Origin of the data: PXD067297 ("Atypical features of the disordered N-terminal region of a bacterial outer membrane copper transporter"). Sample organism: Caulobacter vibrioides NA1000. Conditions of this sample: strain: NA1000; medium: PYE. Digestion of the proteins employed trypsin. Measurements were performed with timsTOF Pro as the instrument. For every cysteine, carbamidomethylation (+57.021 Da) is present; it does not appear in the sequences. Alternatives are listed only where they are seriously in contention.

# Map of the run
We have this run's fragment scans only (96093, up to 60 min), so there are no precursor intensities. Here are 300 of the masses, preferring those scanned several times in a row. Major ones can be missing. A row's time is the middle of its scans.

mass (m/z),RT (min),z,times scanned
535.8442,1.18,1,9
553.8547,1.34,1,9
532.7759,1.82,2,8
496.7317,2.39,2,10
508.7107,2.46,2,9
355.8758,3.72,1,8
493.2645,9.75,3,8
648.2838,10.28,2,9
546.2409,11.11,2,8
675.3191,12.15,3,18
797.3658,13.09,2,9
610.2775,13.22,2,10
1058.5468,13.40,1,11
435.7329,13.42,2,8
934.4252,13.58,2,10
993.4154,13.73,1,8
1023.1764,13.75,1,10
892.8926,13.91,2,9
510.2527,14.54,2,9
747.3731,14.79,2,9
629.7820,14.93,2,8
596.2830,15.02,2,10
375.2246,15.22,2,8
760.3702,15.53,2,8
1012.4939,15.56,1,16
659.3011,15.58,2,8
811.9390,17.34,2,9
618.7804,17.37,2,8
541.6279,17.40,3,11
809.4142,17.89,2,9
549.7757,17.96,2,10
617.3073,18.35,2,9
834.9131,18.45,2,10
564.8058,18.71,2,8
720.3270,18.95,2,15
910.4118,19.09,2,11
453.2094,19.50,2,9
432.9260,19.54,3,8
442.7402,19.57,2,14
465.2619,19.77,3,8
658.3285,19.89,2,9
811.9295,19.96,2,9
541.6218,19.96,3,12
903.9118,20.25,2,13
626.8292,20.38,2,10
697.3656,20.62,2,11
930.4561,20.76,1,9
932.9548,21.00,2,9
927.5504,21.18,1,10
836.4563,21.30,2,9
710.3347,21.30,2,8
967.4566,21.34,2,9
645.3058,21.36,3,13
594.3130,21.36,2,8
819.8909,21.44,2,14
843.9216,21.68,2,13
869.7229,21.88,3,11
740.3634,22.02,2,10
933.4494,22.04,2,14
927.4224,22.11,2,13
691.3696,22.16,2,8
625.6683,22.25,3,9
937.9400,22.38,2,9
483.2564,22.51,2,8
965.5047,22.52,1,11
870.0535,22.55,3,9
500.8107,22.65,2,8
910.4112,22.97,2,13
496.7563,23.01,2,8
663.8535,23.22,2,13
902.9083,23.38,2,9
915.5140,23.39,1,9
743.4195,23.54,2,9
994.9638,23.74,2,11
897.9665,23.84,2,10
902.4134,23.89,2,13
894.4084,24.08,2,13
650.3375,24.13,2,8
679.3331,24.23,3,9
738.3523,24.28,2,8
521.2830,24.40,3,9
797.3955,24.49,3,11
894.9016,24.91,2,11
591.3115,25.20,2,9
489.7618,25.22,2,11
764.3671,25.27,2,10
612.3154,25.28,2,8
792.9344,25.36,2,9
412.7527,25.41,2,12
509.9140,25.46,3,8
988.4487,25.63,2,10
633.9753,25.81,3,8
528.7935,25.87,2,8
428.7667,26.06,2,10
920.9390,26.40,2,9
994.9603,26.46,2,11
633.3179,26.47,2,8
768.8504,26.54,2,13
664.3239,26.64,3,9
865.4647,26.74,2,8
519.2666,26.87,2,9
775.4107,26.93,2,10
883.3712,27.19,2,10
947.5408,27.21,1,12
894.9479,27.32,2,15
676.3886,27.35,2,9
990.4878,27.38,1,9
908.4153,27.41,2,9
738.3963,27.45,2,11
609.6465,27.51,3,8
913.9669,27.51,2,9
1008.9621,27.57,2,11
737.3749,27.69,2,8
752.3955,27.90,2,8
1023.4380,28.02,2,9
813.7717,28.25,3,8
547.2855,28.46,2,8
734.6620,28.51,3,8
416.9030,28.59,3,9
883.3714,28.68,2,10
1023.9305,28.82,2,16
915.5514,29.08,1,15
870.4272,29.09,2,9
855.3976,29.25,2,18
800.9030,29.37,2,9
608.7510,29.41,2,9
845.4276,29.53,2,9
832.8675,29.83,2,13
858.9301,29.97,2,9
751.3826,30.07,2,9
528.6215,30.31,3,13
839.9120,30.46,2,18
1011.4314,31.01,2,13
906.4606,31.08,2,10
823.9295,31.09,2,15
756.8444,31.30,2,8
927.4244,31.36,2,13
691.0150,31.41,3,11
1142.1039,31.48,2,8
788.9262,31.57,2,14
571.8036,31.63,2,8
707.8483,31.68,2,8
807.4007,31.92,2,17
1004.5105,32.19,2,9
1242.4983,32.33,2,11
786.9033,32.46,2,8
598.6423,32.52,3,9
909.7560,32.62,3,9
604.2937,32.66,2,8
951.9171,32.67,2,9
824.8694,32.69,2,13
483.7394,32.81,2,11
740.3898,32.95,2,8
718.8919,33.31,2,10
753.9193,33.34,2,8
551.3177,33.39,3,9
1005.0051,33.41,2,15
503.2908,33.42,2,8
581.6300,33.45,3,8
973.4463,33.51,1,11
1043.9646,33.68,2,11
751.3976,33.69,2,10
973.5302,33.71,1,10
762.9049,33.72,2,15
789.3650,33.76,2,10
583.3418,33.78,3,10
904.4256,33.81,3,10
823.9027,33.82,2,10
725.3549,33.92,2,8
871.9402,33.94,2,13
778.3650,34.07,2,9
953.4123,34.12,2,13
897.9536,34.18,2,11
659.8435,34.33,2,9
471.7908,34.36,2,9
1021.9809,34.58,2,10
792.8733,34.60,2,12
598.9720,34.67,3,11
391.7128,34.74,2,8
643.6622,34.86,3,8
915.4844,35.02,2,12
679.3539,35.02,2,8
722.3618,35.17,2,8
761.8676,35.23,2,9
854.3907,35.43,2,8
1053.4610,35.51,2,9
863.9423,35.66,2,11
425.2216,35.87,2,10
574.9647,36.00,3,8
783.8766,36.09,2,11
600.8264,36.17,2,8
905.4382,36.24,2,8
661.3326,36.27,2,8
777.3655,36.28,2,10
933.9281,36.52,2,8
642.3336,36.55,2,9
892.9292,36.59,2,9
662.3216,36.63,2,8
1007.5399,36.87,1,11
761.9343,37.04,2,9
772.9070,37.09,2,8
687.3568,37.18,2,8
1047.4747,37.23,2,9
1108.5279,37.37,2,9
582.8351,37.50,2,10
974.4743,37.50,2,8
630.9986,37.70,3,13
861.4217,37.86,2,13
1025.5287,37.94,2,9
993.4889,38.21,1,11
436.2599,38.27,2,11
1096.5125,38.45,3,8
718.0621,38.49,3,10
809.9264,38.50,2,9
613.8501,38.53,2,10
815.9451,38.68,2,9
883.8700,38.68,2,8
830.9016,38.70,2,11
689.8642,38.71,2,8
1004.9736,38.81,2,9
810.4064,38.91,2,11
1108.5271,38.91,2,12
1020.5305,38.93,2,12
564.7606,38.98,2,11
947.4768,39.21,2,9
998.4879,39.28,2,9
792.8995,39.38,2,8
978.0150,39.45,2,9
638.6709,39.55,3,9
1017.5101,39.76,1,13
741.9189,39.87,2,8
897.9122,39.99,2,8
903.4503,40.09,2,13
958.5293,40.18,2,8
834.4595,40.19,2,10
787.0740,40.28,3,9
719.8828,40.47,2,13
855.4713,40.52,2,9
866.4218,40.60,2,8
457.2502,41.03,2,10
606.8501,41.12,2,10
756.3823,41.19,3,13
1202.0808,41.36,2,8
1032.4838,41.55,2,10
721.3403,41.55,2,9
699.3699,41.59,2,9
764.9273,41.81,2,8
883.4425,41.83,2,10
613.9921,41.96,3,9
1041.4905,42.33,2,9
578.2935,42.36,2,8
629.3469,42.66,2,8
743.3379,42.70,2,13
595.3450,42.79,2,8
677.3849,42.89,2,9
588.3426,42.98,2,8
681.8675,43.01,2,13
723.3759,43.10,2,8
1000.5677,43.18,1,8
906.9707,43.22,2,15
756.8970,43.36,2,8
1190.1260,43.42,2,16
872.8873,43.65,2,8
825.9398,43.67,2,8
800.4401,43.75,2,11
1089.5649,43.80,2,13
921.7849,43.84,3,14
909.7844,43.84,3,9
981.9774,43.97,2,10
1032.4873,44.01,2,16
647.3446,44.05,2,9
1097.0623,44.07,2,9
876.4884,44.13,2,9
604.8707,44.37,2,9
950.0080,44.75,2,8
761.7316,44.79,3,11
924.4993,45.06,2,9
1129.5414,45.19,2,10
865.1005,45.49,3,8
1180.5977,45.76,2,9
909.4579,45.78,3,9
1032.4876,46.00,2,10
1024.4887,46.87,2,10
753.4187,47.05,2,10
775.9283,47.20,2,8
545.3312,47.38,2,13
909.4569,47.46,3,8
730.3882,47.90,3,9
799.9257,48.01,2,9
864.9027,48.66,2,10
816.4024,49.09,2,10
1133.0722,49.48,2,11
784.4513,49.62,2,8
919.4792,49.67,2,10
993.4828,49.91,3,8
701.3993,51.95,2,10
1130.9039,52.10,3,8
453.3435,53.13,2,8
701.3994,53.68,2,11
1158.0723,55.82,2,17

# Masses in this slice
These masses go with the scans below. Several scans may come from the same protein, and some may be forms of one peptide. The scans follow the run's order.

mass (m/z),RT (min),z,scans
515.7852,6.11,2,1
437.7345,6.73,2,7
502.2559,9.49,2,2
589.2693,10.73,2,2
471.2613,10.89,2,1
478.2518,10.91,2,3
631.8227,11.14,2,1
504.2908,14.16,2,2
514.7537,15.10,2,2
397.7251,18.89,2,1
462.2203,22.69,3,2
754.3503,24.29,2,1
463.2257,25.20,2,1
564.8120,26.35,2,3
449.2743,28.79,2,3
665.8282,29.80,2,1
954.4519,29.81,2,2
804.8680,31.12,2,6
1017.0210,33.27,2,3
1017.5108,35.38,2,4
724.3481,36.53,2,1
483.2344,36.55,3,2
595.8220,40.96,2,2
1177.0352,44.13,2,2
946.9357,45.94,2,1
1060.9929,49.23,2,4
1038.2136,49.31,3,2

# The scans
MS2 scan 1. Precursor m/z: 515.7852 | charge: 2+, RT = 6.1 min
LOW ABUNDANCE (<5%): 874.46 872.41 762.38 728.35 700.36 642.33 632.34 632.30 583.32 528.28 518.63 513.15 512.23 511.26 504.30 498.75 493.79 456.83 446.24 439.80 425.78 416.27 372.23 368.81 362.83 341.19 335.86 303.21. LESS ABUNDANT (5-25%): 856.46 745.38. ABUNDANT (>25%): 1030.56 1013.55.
Identified fragments: y2 +KR 303.21, y5 +EAE 632.34, y7 +IE 874.46, b4 528.28, b6 +AE 728.35, b7 +K 856.46, b4-NH3 511.26, a6 700.36, precursor 1030.56
Sequence: RIEEAEKR (prob. 0.90)

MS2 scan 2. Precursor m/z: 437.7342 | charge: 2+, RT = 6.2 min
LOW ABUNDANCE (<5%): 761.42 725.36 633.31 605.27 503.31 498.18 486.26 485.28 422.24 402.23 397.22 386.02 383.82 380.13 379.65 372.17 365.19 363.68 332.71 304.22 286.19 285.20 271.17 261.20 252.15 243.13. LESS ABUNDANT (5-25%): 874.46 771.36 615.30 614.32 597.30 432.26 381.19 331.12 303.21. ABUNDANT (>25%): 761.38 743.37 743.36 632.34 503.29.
Relative to scan 1, the neutral mass is about 156.10 Da lighter. Recurring here: that scan's y2 and y5. Shifted by that mass: that scan's b4 to 372.17 (b3 here).
Identified fragments: y2 +KR 303.21, y3 +E 432.26, y4 +A 503.29, y4++ 252.15, y5 +E 632.34, y6 +E 761.38, y6++ 381.19, b2 +IE 243.13, b3 +E 372.17, y2-H2O 285.20, y2-NH3 286.19, y4-H2O 485.28, y4-NH3 486.26, y5-H2O 614.32, y5-NH3 615.30, y6-H2O 743.37, precursor 874.46
Sequence: IEEAEKR (prob. 0.99)

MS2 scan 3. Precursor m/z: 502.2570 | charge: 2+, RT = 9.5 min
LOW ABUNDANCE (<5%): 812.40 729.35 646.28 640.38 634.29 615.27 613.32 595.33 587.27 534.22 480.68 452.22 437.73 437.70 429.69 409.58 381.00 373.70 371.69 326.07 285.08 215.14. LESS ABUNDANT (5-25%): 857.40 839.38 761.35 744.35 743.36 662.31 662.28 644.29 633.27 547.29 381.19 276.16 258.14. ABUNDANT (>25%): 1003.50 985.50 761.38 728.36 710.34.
Identified fragments: y2 +EK 276.16, y4 +RD 547.29, y5 +D 662.31, y6 +V 761.38, y6++ 381.19, y7++ +I 437.73, b5 613.32, b6 +D 728.36, b7 +E 857.40, y2-H2O 258.14, y5-H2O 644.29, y6-H2O 743.36, y6-NH3 744.35, b5-H2O 595.33, b6-H2O 710.34, b7-H2O 839.38, a2 215.14, precursor 1003.50
Sequence: EIVDRDEK (prob. 0.99)

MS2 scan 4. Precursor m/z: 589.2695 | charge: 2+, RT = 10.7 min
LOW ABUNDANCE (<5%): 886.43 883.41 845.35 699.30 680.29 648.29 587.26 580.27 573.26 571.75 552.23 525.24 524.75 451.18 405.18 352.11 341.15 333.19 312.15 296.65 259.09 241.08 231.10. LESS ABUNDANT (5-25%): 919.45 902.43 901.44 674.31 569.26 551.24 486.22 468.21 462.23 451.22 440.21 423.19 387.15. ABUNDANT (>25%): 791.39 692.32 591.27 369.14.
Identified fragments: y3 +SAR 333.19, y4 +E 462.23, y5 +E 591.27, y6 +T 692.32, y7 +V 791.39, y8 +Q 919.45, y9++ +E 524.75, b2 +EE 259.09, b3 +Q 387.15, b4 +V 486.22, b5 +T 587.26, b7 +EE 845.35, y5-H2O 573.26, y6-H2O 674.31, y8-H2O 901.44, y8-NH3 902.43, y8-H2O++ 451.22, b2-H2O 241.08, b3-H2O 369.14, b4-H2O 468.21, b5-H2O 569.26, b6-NH3 699.30, a2 231.10, precursor-H2O++ 580.27
Sequence: EEQVTEESAR (prob. 0.99)

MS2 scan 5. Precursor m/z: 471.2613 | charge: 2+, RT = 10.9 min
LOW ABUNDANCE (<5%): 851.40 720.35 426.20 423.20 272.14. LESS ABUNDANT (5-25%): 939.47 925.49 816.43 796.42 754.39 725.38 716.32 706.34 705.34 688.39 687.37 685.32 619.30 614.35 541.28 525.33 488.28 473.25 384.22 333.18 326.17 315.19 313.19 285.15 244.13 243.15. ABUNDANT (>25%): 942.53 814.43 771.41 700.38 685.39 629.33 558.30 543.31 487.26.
Identified fragments: y4 487.26, y5 +A 558.30, y6 +A 629.33, y7 +A 700.38, y8 +A 771.41, b4 313.19, b5 +A 384.22, y5-NH3 541.28, y8-NH3 754.39, int(AAAA) 285.15
Sequence: AVAAAAPQSR (prob. 0.99)

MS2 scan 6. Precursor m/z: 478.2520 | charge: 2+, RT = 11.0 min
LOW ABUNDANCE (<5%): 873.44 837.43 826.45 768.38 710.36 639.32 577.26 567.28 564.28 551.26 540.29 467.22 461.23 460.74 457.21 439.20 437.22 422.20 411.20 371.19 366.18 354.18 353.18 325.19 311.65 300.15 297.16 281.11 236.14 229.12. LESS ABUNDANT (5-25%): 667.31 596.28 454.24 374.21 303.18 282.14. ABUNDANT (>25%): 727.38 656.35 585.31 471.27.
Identified fragments: y2 +QR 303.18, y3 +A 374.21, y4 +P 471.27, y4++ 236.14, y5 +N 585.31, y6 +A 656.35, y7 +A 727.38, y8 +V 826.45, b2 +EV 229.12, b3 +A 300.15, b4 +A 371.19, y4-NH3 454.24, y6-NH3 639.32, y7-NH3 710.36, b3-H2O 282.14, b4-H2O 353.18, b5-H2O 467.22, b6-H2O 564.28, int(PAQ) 297.16, int(AANP) 354.18, int(NPAQ) 411.20
Sequence: EVAANPAQR (prob. 0.99)

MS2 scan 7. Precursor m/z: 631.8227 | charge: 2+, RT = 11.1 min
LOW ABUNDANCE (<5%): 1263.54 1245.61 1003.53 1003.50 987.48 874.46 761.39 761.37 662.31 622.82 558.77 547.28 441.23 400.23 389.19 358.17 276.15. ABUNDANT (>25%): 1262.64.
Against scan 3, the neutral mass is about 259.13 Da heavier. The peaks in common include that scan's y2, y4, y5 and y6. Shifted by that mass: that scan's b6 to 987.48 (b8 here).
Identified fragments: y2 +EK 276.15, y4 +RD 547.28, y5 +D 662.31, y6 +V 761.37, y7 +I 874.46, y8 +E 1003.50, b3 +MKE 389.19, b8 987.48, b9++ +E 558.77, precursor-H2O++ 622.82, precursor 1262.64
Sequence: MKEIVDRDEK (prob. 0.99)

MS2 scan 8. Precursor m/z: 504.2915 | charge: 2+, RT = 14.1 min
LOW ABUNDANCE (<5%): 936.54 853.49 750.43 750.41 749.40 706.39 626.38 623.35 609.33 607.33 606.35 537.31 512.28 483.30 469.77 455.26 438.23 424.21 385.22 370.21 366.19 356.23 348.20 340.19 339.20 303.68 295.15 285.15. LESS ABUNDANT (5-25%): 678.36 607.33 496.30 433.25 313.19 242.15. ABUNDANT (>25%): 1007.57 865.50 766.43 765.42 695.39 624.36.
Identified fragments: y4 496.30, y5 +Q 624.36, y6 +A 695.39, y6++ 348.20, y7 +A 766.43, y8 +V 865.50, y8++ 433.25, y9 +A 936.54, b3 +AAV 242.15, b4 +A 313.19, b6 +AQ 512.28, y2-NH3 295.15, y3-NH3 366.19, y5-NH3 607.33, y6-NH3 678.36, precursor 1007.57, int(VAAQ) 370.21
Sequence: AAVAAQIAHR (prob. 0.99)

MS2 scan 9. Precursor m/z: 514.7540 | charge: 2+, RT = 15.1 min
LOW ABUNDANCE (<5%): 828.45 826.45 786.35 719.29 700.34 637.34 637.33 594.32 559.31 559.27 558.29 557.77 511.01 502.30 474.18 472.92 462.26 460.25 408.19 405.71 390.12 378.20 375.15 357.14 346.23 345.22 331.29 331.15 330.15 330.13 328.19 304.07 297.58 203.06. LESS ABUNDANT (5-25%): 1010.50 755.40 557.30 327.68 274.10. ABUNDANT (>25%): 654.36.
Identified fragments: y3 +VAR 345.22, y4 +D 460.25, y5 +P 557.30, y6 +P 654.36, y6++ 327.68, y7 +T 755.40, y7++ 378.20, y8 +A 826.45, b3 +SDA 274.10, b4 +T 375.15, y3-NH3 328.19, y6-NH3 637.33, b4-H2O 357.14
Sequence: SDATPPDVAR (prob. 0.99)

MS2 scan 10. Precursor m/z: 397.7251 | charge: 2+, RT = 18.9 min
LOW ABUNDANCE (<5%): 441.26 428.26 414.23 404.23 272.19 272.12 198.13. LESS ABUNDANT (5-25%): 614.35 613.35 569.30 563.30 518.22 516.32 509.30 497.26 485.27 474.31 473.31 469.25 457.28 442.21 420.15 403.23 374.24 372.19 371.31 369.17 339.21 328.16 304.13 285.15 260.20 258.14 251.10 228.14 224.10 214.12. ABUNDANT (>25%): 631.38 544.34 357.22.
Identified fragments: y2 +LK 260.20, y3 +N 374.24, y4 +V 473.31, y5 +A 544.34, y6 +S 631.38, b2 +YS 251.10, y3-NH3 357.22, y6-NH3 614.35, b3-H2O 304.13, b5-NH3 518.22, int(VN) 214.12, int(SAV) 258.14, int(SAVN) 372.19
Sequence: YSAVNLK (prob. 0.99)

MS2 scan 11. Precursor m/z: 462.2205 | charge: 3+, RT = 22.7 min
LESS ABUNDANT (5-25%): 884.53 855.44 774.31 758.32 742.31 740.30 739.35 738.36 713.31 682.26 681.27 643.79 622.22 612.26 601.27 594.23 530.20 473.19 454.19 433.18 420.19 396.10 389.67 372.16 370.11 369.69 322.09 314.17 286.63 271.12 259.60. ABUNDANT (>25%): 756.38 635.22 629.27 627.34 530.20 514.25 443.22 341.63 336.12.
Identified fragments: y3 +HMR 443.22, y4 +A 514.25, y5 +I 627.34, y5++ 314.17, y6 +E 756.38, y7 +V 855.44, b4 473.19, b5 +G 530.20, b6 +V 629.27, b7 +E 758.32, y6-H2O 738.36, y6-NH3 739.35, y6-H2O++ 369.69, b7-H2O 740.30, a6 601.27, int(DYG) 336.12
Sequence: GHDYGVEIAHMR (prob. 0.99)

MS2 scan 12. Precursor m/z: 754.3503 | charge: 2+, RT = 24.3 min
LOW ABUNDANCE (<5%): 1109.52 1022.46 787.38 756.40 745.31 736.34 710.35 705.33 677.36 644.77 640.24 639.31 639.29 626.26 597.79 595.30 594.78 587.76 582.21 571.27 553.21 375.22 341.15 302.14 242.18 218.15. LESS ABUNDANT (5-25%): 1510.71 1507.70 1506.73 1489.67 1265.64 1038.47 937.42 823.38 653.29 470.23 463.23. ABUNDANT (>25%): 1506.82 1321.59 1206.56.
Identified fragments: y2 +AK 218.15, y4 +NM 463.23, y6 +CL 736.34, y7 +S 823.38, y8 +N 937.42, y9 +T 1038.47, y10 +A 1109.52, y11 +P 1206.56, y12 +D 1321.59, b3 +SVD 302.14, b5 +PA 470.23, b6 +T 571.27, y11-H2O++ 594.78
Sequence: SVDPATNSCLNMAK (prob. 0.99)

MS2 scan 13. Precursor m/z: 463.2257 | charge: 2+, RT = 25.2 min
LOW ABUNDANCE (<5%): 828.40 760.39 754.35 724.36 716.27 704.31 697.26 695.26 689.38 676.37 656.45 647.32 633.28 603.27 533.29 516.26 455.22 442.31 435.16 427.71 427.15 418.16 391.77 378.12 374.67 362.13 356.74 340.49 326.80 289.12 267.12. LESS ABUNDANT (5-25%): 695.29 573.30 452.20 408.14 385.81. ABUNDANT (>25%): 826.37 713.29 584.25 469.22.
Identified fragments: y3 +YMR 469.22, y4 +D 584.25, y5 +E 713.29, y6 +L 826.37, y3-NH3 452.20, y5-H2O 695.29, int(EDY) 408.14
Sequence: VLEDYMR (prob. 0.99)

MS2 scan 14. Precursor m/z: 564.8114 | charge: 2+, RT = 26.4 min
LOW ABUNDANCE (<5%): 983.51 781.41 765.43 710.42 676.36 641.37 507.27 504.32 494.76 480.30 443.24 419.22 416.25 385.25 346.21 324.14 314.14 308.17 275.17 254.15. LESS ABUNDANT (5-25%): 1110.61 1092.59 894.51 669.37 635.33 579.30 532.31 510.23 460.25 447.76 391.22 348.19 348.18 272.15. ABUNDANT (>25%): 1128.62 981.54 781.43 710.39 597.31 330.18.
Identified fragments: y3 +GAK 275.17, y4 +A 346.21, y6 +GG 460.25, y7 +H 597.31, y8 +L 710.39, y9 +A 781.43, y9++ 391.22, y10 +L 894.51, y10++ 447.76, y11 +S 981.54, b3 +FSL 348.19, b4 +A 419.22, b5 +L 532.31, b6 +H 669.37, b3-H2O 330.18, a5 504.32, precursor 1128.62, int(LHG) 308.17
Sequence: FSLALHGGAGAK (prob. 0.99)

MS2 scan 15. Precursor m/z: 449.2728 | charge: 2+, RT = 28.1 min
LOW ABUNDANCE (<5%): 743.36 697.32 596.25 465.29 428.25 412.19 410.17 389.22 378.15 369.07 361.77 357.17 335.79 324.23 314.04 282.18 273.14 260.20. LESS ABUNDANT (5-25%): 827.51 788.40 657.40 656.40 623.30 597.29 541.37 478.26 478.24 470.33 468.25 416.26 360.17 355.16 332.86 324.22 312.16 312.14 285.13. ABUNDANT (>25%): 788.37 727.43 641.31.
Identified fragments: y2 +LK 260.20, y4 +PL 470.33, y5 +A 541.37, y6 +D 656.40, y7 +A 727.43, b4 357.17, int(APL) 282.18, int(ADAP) 355.16
Sequence: AVADAPLLK (prob. 0.65); else AVADAPLIK (prob. 0.35)
These differ only by I and L, which have the same mass.

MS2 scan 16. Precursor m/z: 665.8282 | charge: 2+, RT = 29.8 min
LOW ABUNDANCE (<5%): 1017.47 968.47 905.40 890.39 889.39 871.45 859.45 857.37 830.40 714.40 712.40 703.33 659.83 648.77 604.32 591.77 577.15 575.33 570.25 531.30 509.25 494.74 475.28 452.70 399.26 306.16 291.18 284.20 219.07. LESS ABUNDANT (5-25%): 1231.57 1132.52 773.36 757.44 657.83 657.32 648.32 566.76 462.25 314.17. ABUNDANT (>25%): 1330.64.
Identified fragments: none
Sequence: unassigned

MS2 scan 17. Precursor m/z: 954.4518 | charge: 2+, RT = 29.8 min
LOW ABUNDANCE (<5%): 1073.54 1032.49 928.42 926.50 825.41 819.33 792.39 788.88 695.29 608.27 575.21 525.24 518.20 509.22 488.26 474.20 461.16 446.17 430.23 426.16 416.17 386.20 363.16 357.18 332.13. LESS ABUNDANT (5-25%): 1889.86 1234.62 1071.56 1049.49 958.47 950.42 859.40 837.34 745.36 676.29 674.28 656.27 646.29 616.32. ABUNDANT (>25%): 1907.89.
Identified fragments: y4 488.26, y5 +Q 616.32, y6 +E 745.36, y7 +N 859.40, y8 +V 958.47, y9 +L 1071.56, y10 +Y 1234.62, y14++ 788.88, b3 +MEA 332.13, b4 +E 461.16, b6 +GG 575.21, b7 +V 674.28, b8 +Y 837.34, b9 +L 950.42, b10 +V 1049.49, b7-H2O 656.27, b8-H2O 819.33, a7 646.29, precursor 1907.89
Sequence: MEAEGGVYLVNEQQNAR (prob. 0.99)

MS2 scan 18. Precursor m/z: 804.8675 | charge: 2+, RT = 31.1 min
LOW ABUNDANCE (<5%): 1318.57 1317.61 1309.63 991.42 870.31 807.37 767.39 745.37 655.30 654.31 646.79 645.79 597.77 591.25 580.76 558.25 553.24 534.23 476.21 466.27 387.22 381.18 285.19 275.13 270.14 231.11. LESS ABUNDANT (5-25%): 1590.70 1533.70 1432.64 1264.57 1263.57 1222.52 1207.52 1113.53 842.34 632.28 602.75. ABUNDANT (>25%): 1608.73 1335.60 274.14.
Identified fragments: y3 +PTG 274.14, y4 +L 387.22, y8 767.39, b5 476.21, b6 +D 591.25, b8 +NH 842.34, b12 1222.52, b13 +L 1335.60, b14 +P 1432.64, b15 +T 1533.70, b12-H2O++ 602.75, b13-H2O 1317.61, b13-NH3 1318.57, precursor 1608.73
Sequence: AGAFEDNHPPDALPTG (prob. 0.90)

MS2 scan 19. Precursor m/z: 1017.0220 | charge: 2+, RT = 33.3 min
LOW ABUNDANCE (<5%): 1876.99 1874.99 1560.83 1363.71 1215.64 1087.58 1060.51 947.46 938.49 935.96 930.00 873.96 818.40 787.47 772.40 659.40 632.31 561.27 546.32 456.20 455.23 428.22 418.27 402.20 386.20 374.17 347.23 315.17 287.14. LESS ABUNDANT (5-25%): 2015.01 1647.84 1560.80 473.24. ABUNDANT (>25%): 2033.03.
Identified fragments: y3 +SLK 347.23, y4 +A 418.27, y7 +QIQ 787.47, y10 +NGE 1087.58, y11 +Q 1215.64, y14 +PTF 1560.80, y15 +S 1647.84, y16++ +V 873.96, b3 +ASQ 287.14, b4 +V 386.20, b5 +S 473.24, b8 +PTF 818.40, b10 +QN 1060.51, b5-H2O 455.23, precursor 2033.03, int(SQV) 315.17, int(SQVS) 402.20, int(GEQI) 428.22
Sequence: ASQVSPTFQNGEQIQASLK (prob. 0.99)

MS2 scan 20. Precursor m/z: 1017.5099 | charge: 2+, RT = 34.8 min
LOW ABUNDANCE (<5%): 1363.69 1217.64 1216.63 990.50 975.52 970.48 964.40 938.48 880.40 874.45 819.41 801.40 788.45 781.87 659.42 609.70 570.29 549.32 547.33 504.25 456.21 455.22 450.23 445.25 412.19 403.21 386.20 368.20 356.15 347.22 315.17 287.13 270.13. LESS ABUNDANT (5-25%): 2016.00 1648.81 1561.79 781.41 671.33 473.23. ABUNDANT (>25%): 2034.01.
Against scan 19, this peptide measures about 0.98 Da heavier. Shared peaks include scan 19's b3, b4, b5 and y3. Shifted by that mass, divided by the ion's charge: scan 19's y7 to 788.45, y11 to 1216.63, y14 to 1561.79, y15 to 1648.81, y16++ to 874.45.
Identified fragments: y3 +SLK 347.22, y6 +IQA 659.42, y7 +Q(deam) 788.45, y11 1216.63, y12 +F 1363.69, y14 +PT 1561.79, y14++ 781.41, y15 +S 1648.81, y16++ +V 874.45, y17++ +Q 938.48, b3 +ASQ 287.13, b4 +V 386.20, b5 +S 473.23, b6 +P 570.29, b7 +T 671.33, b4-H2O 368.20, b5-H2O 455.22, b5-NH3 456.21, precursor 2034.01, y11 M+1 1217.64
Sequence: ASQVSPTFQNGEQ(deam)IQASLK (prob. 0.65); else ASQVSPTFQN(deam)GEQIQASLK (prob. 0.25); else ASQVSPTFQNGEQIQ(deam)ASLK (prob. 0.05)
Localization is not certain.

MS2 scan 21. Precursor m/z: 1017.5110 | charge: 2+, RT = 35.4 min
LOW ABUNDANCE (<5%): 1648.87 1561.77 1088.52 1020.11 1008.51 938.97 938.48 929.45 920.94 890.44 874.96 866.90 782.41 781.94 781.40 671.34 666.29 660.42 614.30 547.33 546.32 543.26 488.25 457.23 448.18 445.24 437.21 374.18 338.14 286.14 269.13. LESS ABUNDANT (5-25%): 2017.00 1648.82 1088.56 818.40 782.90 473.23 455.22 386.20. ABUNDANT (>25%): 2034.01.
Against scan 19, this peptide measures about 0.98 Da heavier. The peaks in common include that scan's b4, b5 and b8. Shifted by that mass: scan 19's y10 to 1088.56, y15 to 1648.82.
Identified fragments: y5 546.32, y10 1088.56, y14++ 781.40, y15 +S 1648.82, y17++ +QV 938.48, b4 386.20, b5 +S 473.23, b7 +PT 671.34, b8 +F 818.40, b5-H2O 455.22, a5 445.24, precursor-H2O++ 1008.51, precursor 2034.01, int(FQN(deam)G) 448.18
Sequence: ASQVSPTFQN(deam)GEQIQASLK (prob. 0.65); else ASQVSPTFQNGEQ(deam)IQASLK (prob. 0.10)
Localization is not certain.

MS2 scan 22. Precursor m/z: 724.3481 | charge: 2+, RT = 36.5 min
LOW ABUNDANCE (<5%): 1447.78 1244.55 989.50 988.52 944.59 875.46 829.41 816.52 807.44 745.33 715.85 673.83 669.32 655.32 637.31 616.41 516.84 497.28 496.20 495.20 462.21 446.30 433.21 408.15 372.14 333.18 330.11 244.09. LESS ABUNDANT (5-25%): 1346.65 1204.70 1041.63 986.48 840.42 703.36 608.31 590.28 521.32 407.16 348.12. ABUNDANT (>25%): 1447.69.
Identified fragments: y3 +EGK 333.18, y4 +E 462.21, y5 +Q 590.28, y6 +I 703.36, y7 +H 840.42, y10++ +DLF 608.31, y11 +M 1346.65, y11++ 673.83, b3 +TMD 348.12, b6 +LFH 745.33, b8 +IQ 986.48, b10 +EE 1244.55, b3-H2O 330.11, precursor-NH3++ 715.85, precursor 1447.69
Sequence: TMDLFHIQEEGK (prob. 0.99)
Probable co-eluting peptide: NEYPQTVAVVLSK/2 at m/z 724.39, with b2 244.09, b3 407.16, y4 446.30, y6 616.41, y8 816.52, y10 1041.63, y11 1204.70

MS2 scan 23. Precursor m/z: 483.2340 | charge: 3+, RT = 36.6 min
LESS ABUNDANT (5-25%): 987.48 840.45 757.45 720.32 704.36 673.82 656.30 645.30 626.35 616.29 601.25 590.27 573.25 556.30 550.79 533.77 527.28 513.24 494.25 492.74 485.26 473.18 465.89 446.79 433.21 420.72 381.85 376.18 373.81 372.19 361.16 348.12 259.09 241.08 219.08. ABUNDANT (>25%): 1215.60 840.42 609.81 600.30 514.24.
Same neutral mass as scan 22, in a different charge state and at about the same time. The peaks in common include scan 22's b3, y5, y7 and y11++.
Identified fragments: y5 590.27, y7 +HI 840.42, y7++ 420.72, y8 +F 987.48, y8++ 494.25, y9++ +L 550.79, y10 +D 1215.60, y11++ +M 673.82, b3 +TMD 348.12, y5-NH3 573.25
Sequence: TMDLFHIQEEGK (prob. 0.99)

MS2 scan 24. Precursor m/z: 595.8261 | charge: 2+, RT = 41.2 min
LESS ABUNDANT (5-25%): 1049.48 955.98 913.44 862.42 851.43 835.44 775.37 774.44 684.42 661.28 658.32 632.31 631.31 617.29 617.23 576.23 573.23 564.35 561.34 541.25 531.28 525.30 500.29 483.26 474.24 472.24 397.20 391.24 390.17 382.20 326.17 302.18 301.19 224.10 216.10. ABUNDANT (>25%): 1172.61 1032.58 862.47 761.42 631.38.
Identified fragments: y3 +MLK 391.24, y5 +VA 561.34, y7 +EA 761.42, y8 +T 862.47, y10 +GL 1032.58, b3 +TGG 216.10, b6-H2O 541.25, b10-H2O 913.44
Sequence: TGGLTEAVAMLK (prob. 0.99)

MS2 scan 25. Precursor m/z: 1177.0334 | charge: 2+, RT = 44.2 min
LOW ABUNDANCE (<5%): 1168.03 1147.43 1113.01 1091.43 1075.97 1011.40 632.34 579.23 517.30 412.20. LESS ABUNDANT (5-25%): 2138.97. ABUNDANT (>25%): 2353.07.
Identified fragments: y5 517.30, y6 +D 632.34, y21++ 1113.01, b11 1091.43, precursor-H2O++ 1168.03, precursor 2353.07
Sequence: GASPNADGEYELDASLMDGATLR (prob. 0.60)

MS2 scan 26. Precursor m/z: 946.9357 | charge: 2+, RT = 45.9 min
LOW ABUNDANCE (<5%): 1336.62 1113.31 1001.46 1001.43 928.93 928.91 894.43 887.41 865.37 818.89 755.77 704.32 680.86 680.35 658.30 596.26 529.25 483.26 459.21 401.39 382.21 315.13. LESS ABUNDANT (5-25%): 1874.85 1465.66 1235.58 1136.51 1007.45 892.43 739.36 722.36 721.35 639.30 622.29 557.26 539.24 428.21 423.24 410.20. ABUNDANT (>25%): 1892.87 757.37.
Identified fragments: y3 +FTR 423.24, y5 +AW 680.35, y7 +PD 892.43, y8 +D 1007.45, y9 +E 1136.51, y10 +V 1235.58, y11 +T 1336.62, y12 +E 1465.66, b3 +EQG 315.13, b4 +L 428.21, b5 +E 557.26, b6 +T 658.30, b7 +V 757.37, b9 +ED 1001.43, b4-H2O 410.20, b5-H2O 539.24, b7-H2O 739.36, precursor 1892.87
Sequence: EQGLETVEDPDAWFTR (prob. 0.99)

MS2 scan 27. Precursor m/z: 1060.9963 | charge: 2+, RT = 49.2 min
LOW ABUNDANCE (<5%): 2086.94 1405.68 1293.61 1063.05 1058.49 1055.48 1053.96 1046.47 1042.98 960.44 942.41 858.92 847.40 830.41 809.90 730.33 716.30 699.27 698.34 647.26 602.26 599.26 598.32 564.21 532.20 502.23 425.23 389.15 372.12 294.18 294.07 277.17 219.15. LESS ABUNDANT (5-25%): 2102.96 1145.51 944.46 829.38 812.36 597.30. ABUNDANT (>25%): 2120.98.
Identified fragments: y2 +FK 294.18, y5 +ATM 597.30, y7 +SY 847.40, y8 +P 944.46, y9 +N 1058.49, y10 +S 1145.51, y12 +IF 1405.68, b3 +QEM 389.15, b5 +VN 602.26, b6 +N 716.30, b7 +I 829.38, b3-NH3 372.12, b6-NH3 699.27, b7-NH3 812.36, b9-NH3 1046.47, precursor 2120.98
Sequence: QEMVNNIFSNPSYATMFK (prob. 0.99)

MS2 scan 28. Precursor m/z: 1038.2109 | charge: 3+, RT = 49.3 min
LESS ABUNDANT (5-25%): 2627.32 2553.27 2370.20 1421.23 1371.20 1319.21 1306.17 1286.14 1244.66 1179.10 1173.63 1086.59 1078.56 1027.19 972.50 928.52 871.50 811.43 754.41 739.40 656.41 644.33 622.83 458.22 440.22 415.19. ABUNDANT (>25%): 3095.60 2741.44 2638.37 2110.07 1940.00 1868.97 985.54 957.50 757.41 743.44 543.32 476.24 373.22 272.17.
Identified fragments: y2 +PR 272.17, y3 +T 373.22, y5 +GL 543.32, y6 +L 656.41, y7 +S 743.44, y8 +Q 871.50, y9 +G 928.52, y10 +G 985.54, y11 +T 1086.59, y12 +S 1173.63, y13 +A 1244.66, y13++ 622.83, y22++ 1078.56, y27++ 1319.21, b5 476.24, b7 +PA 644.33, b8 +L 757.41, b10 +AE 957.50, b19 1868.97, b20 +A 1940.00, b25 2370.20, b28 +SLG 2627.32, b5-H2O 458.22, b8-H2O 739.40, b22-H2O 2110.07, b27-NH3 2553.27, int(QQAS) 415.19
Sequence: SLSTSPALAESADVAVLQQASTGGQSLGLTPR (prob. 0.99)

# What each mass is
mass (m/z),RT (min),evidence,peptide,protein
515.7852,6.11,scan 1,RIEEAEKR,thrS
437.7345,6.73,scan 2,IEEAEKR,thrS
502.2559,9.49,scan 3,EIVDRDEK,thrS
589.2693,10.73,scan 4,EEQVTEESAR,thrS
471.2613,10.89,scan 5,AVAAAAPQSR,Dipeptide epimerase (A0A0H3CB18)
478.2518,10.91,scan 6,EVAANPAQR,Uncharacterized protein (A0A0H3C615)
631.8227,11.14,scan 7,MKEIVDRDEK,thrS
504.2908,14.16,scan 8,AAVAAQIAHR,Isoaspartyl peptidase (A0A0H3C578)
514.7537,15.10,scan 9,SDATPPDVAR,thrS
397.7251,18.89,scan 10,YSAVNLK,Dipeptide epimerase (A0A0H3CB18)
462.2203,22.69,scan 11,GHDYGVEIAHMR,Isoaspartyl peptidase (A0A0H3C578)
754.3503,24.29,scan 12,SVDPATNSCLNMAK,Uncharacterized protein (A0A0H3C615)
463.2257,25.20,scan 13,VLEDYMR,thrS
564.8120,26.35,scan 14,FSLALHGGAGAK,Isoaspartyl peptidase (A0A0H3C578)
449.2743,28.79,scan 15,AVADAPLLK (I or L uncertain),Dipeptide epimerase (A0A0H3CB18)
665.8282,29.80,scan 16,not assigned,-
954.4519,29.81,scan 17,MEAEGGVYLVNEQQNAR,OstA-like protein (A0A0H3CDU2)
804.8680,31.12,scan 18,AGAFEDNHPPDALPTG,Isoaspartyl peptidase (A0A0H3C578)
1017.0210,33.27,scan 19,ASQVSPTFQNGEQIQASLK,Uncharacterized protein (A0A0H3C615)
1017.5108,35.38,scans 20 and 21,ASQVSPTFQN(deam)GEQIQASLK (uncertain),"Uncharacterized protein (A0A0H3C615), if the peptide is right"
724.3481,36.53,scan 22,TMDLFHIQEEGK,thrS
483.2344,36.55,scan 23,TMDLFHIQEEGK,thrS
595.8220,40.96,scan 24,TGGLTEAVAMLK,Dipeptide epimerase (A0A0H3CB18)
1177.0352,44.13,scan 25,GASPNADGEYELDASLMDGATLR (uncertain),"Isoaspartyl peptidase (A0A0H3C578), if the peptide is right"
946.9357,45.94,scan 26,EQGLETVEDPDAWFTR,Isoaspartyl peptidase (A0A0H3C578)
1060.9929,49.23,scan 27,QEMVNNIFSNPSYATMFK,Uncharacterized protein (A0A0H3C615)
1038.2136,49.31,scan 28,SLSTSPALAESADVAVLQQASTGGQSLGLTPR,Uncharacterized protein (A0A0H3C615)

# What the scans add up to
- Scans 1, 2, 3, 4, 7, 9, 13, 22 and 23: 8 peptides of Threonine--tRNA ligase (thrS, B8GZS7). These scans cover residues 129-138, 240-247, 255-266, 281-287, 396-405 and 636-645 of its 655 residues.
- Scans 5, 10, 15 and 24: 4 peptides of Dipeptide epimerase (CCNA_03211, A0A0H3CB18). These scans cover residues 136-144, 158-167, 236-242 and 246-257 of its 333 residues.
- Scans 6, 12, 19, 20, 27 and 28: 5 peptides of Uncharacterized protein (CCNA_00519, A0A0H3C615). These scans cover residues 66-84, 118-144, 200-231 and 268-281 of its 358 residues. Scan 21 may belong here too.
- Scans 8, 11, 14, 18 and 26: 5 peptides of Isoaspartyl peptidase (CCNA_00096, A0A0H3C578). These scans cover residues 6-17, 19-30, 130-161 and 221-230 of its 292 residues. Scan 25 may belong here too.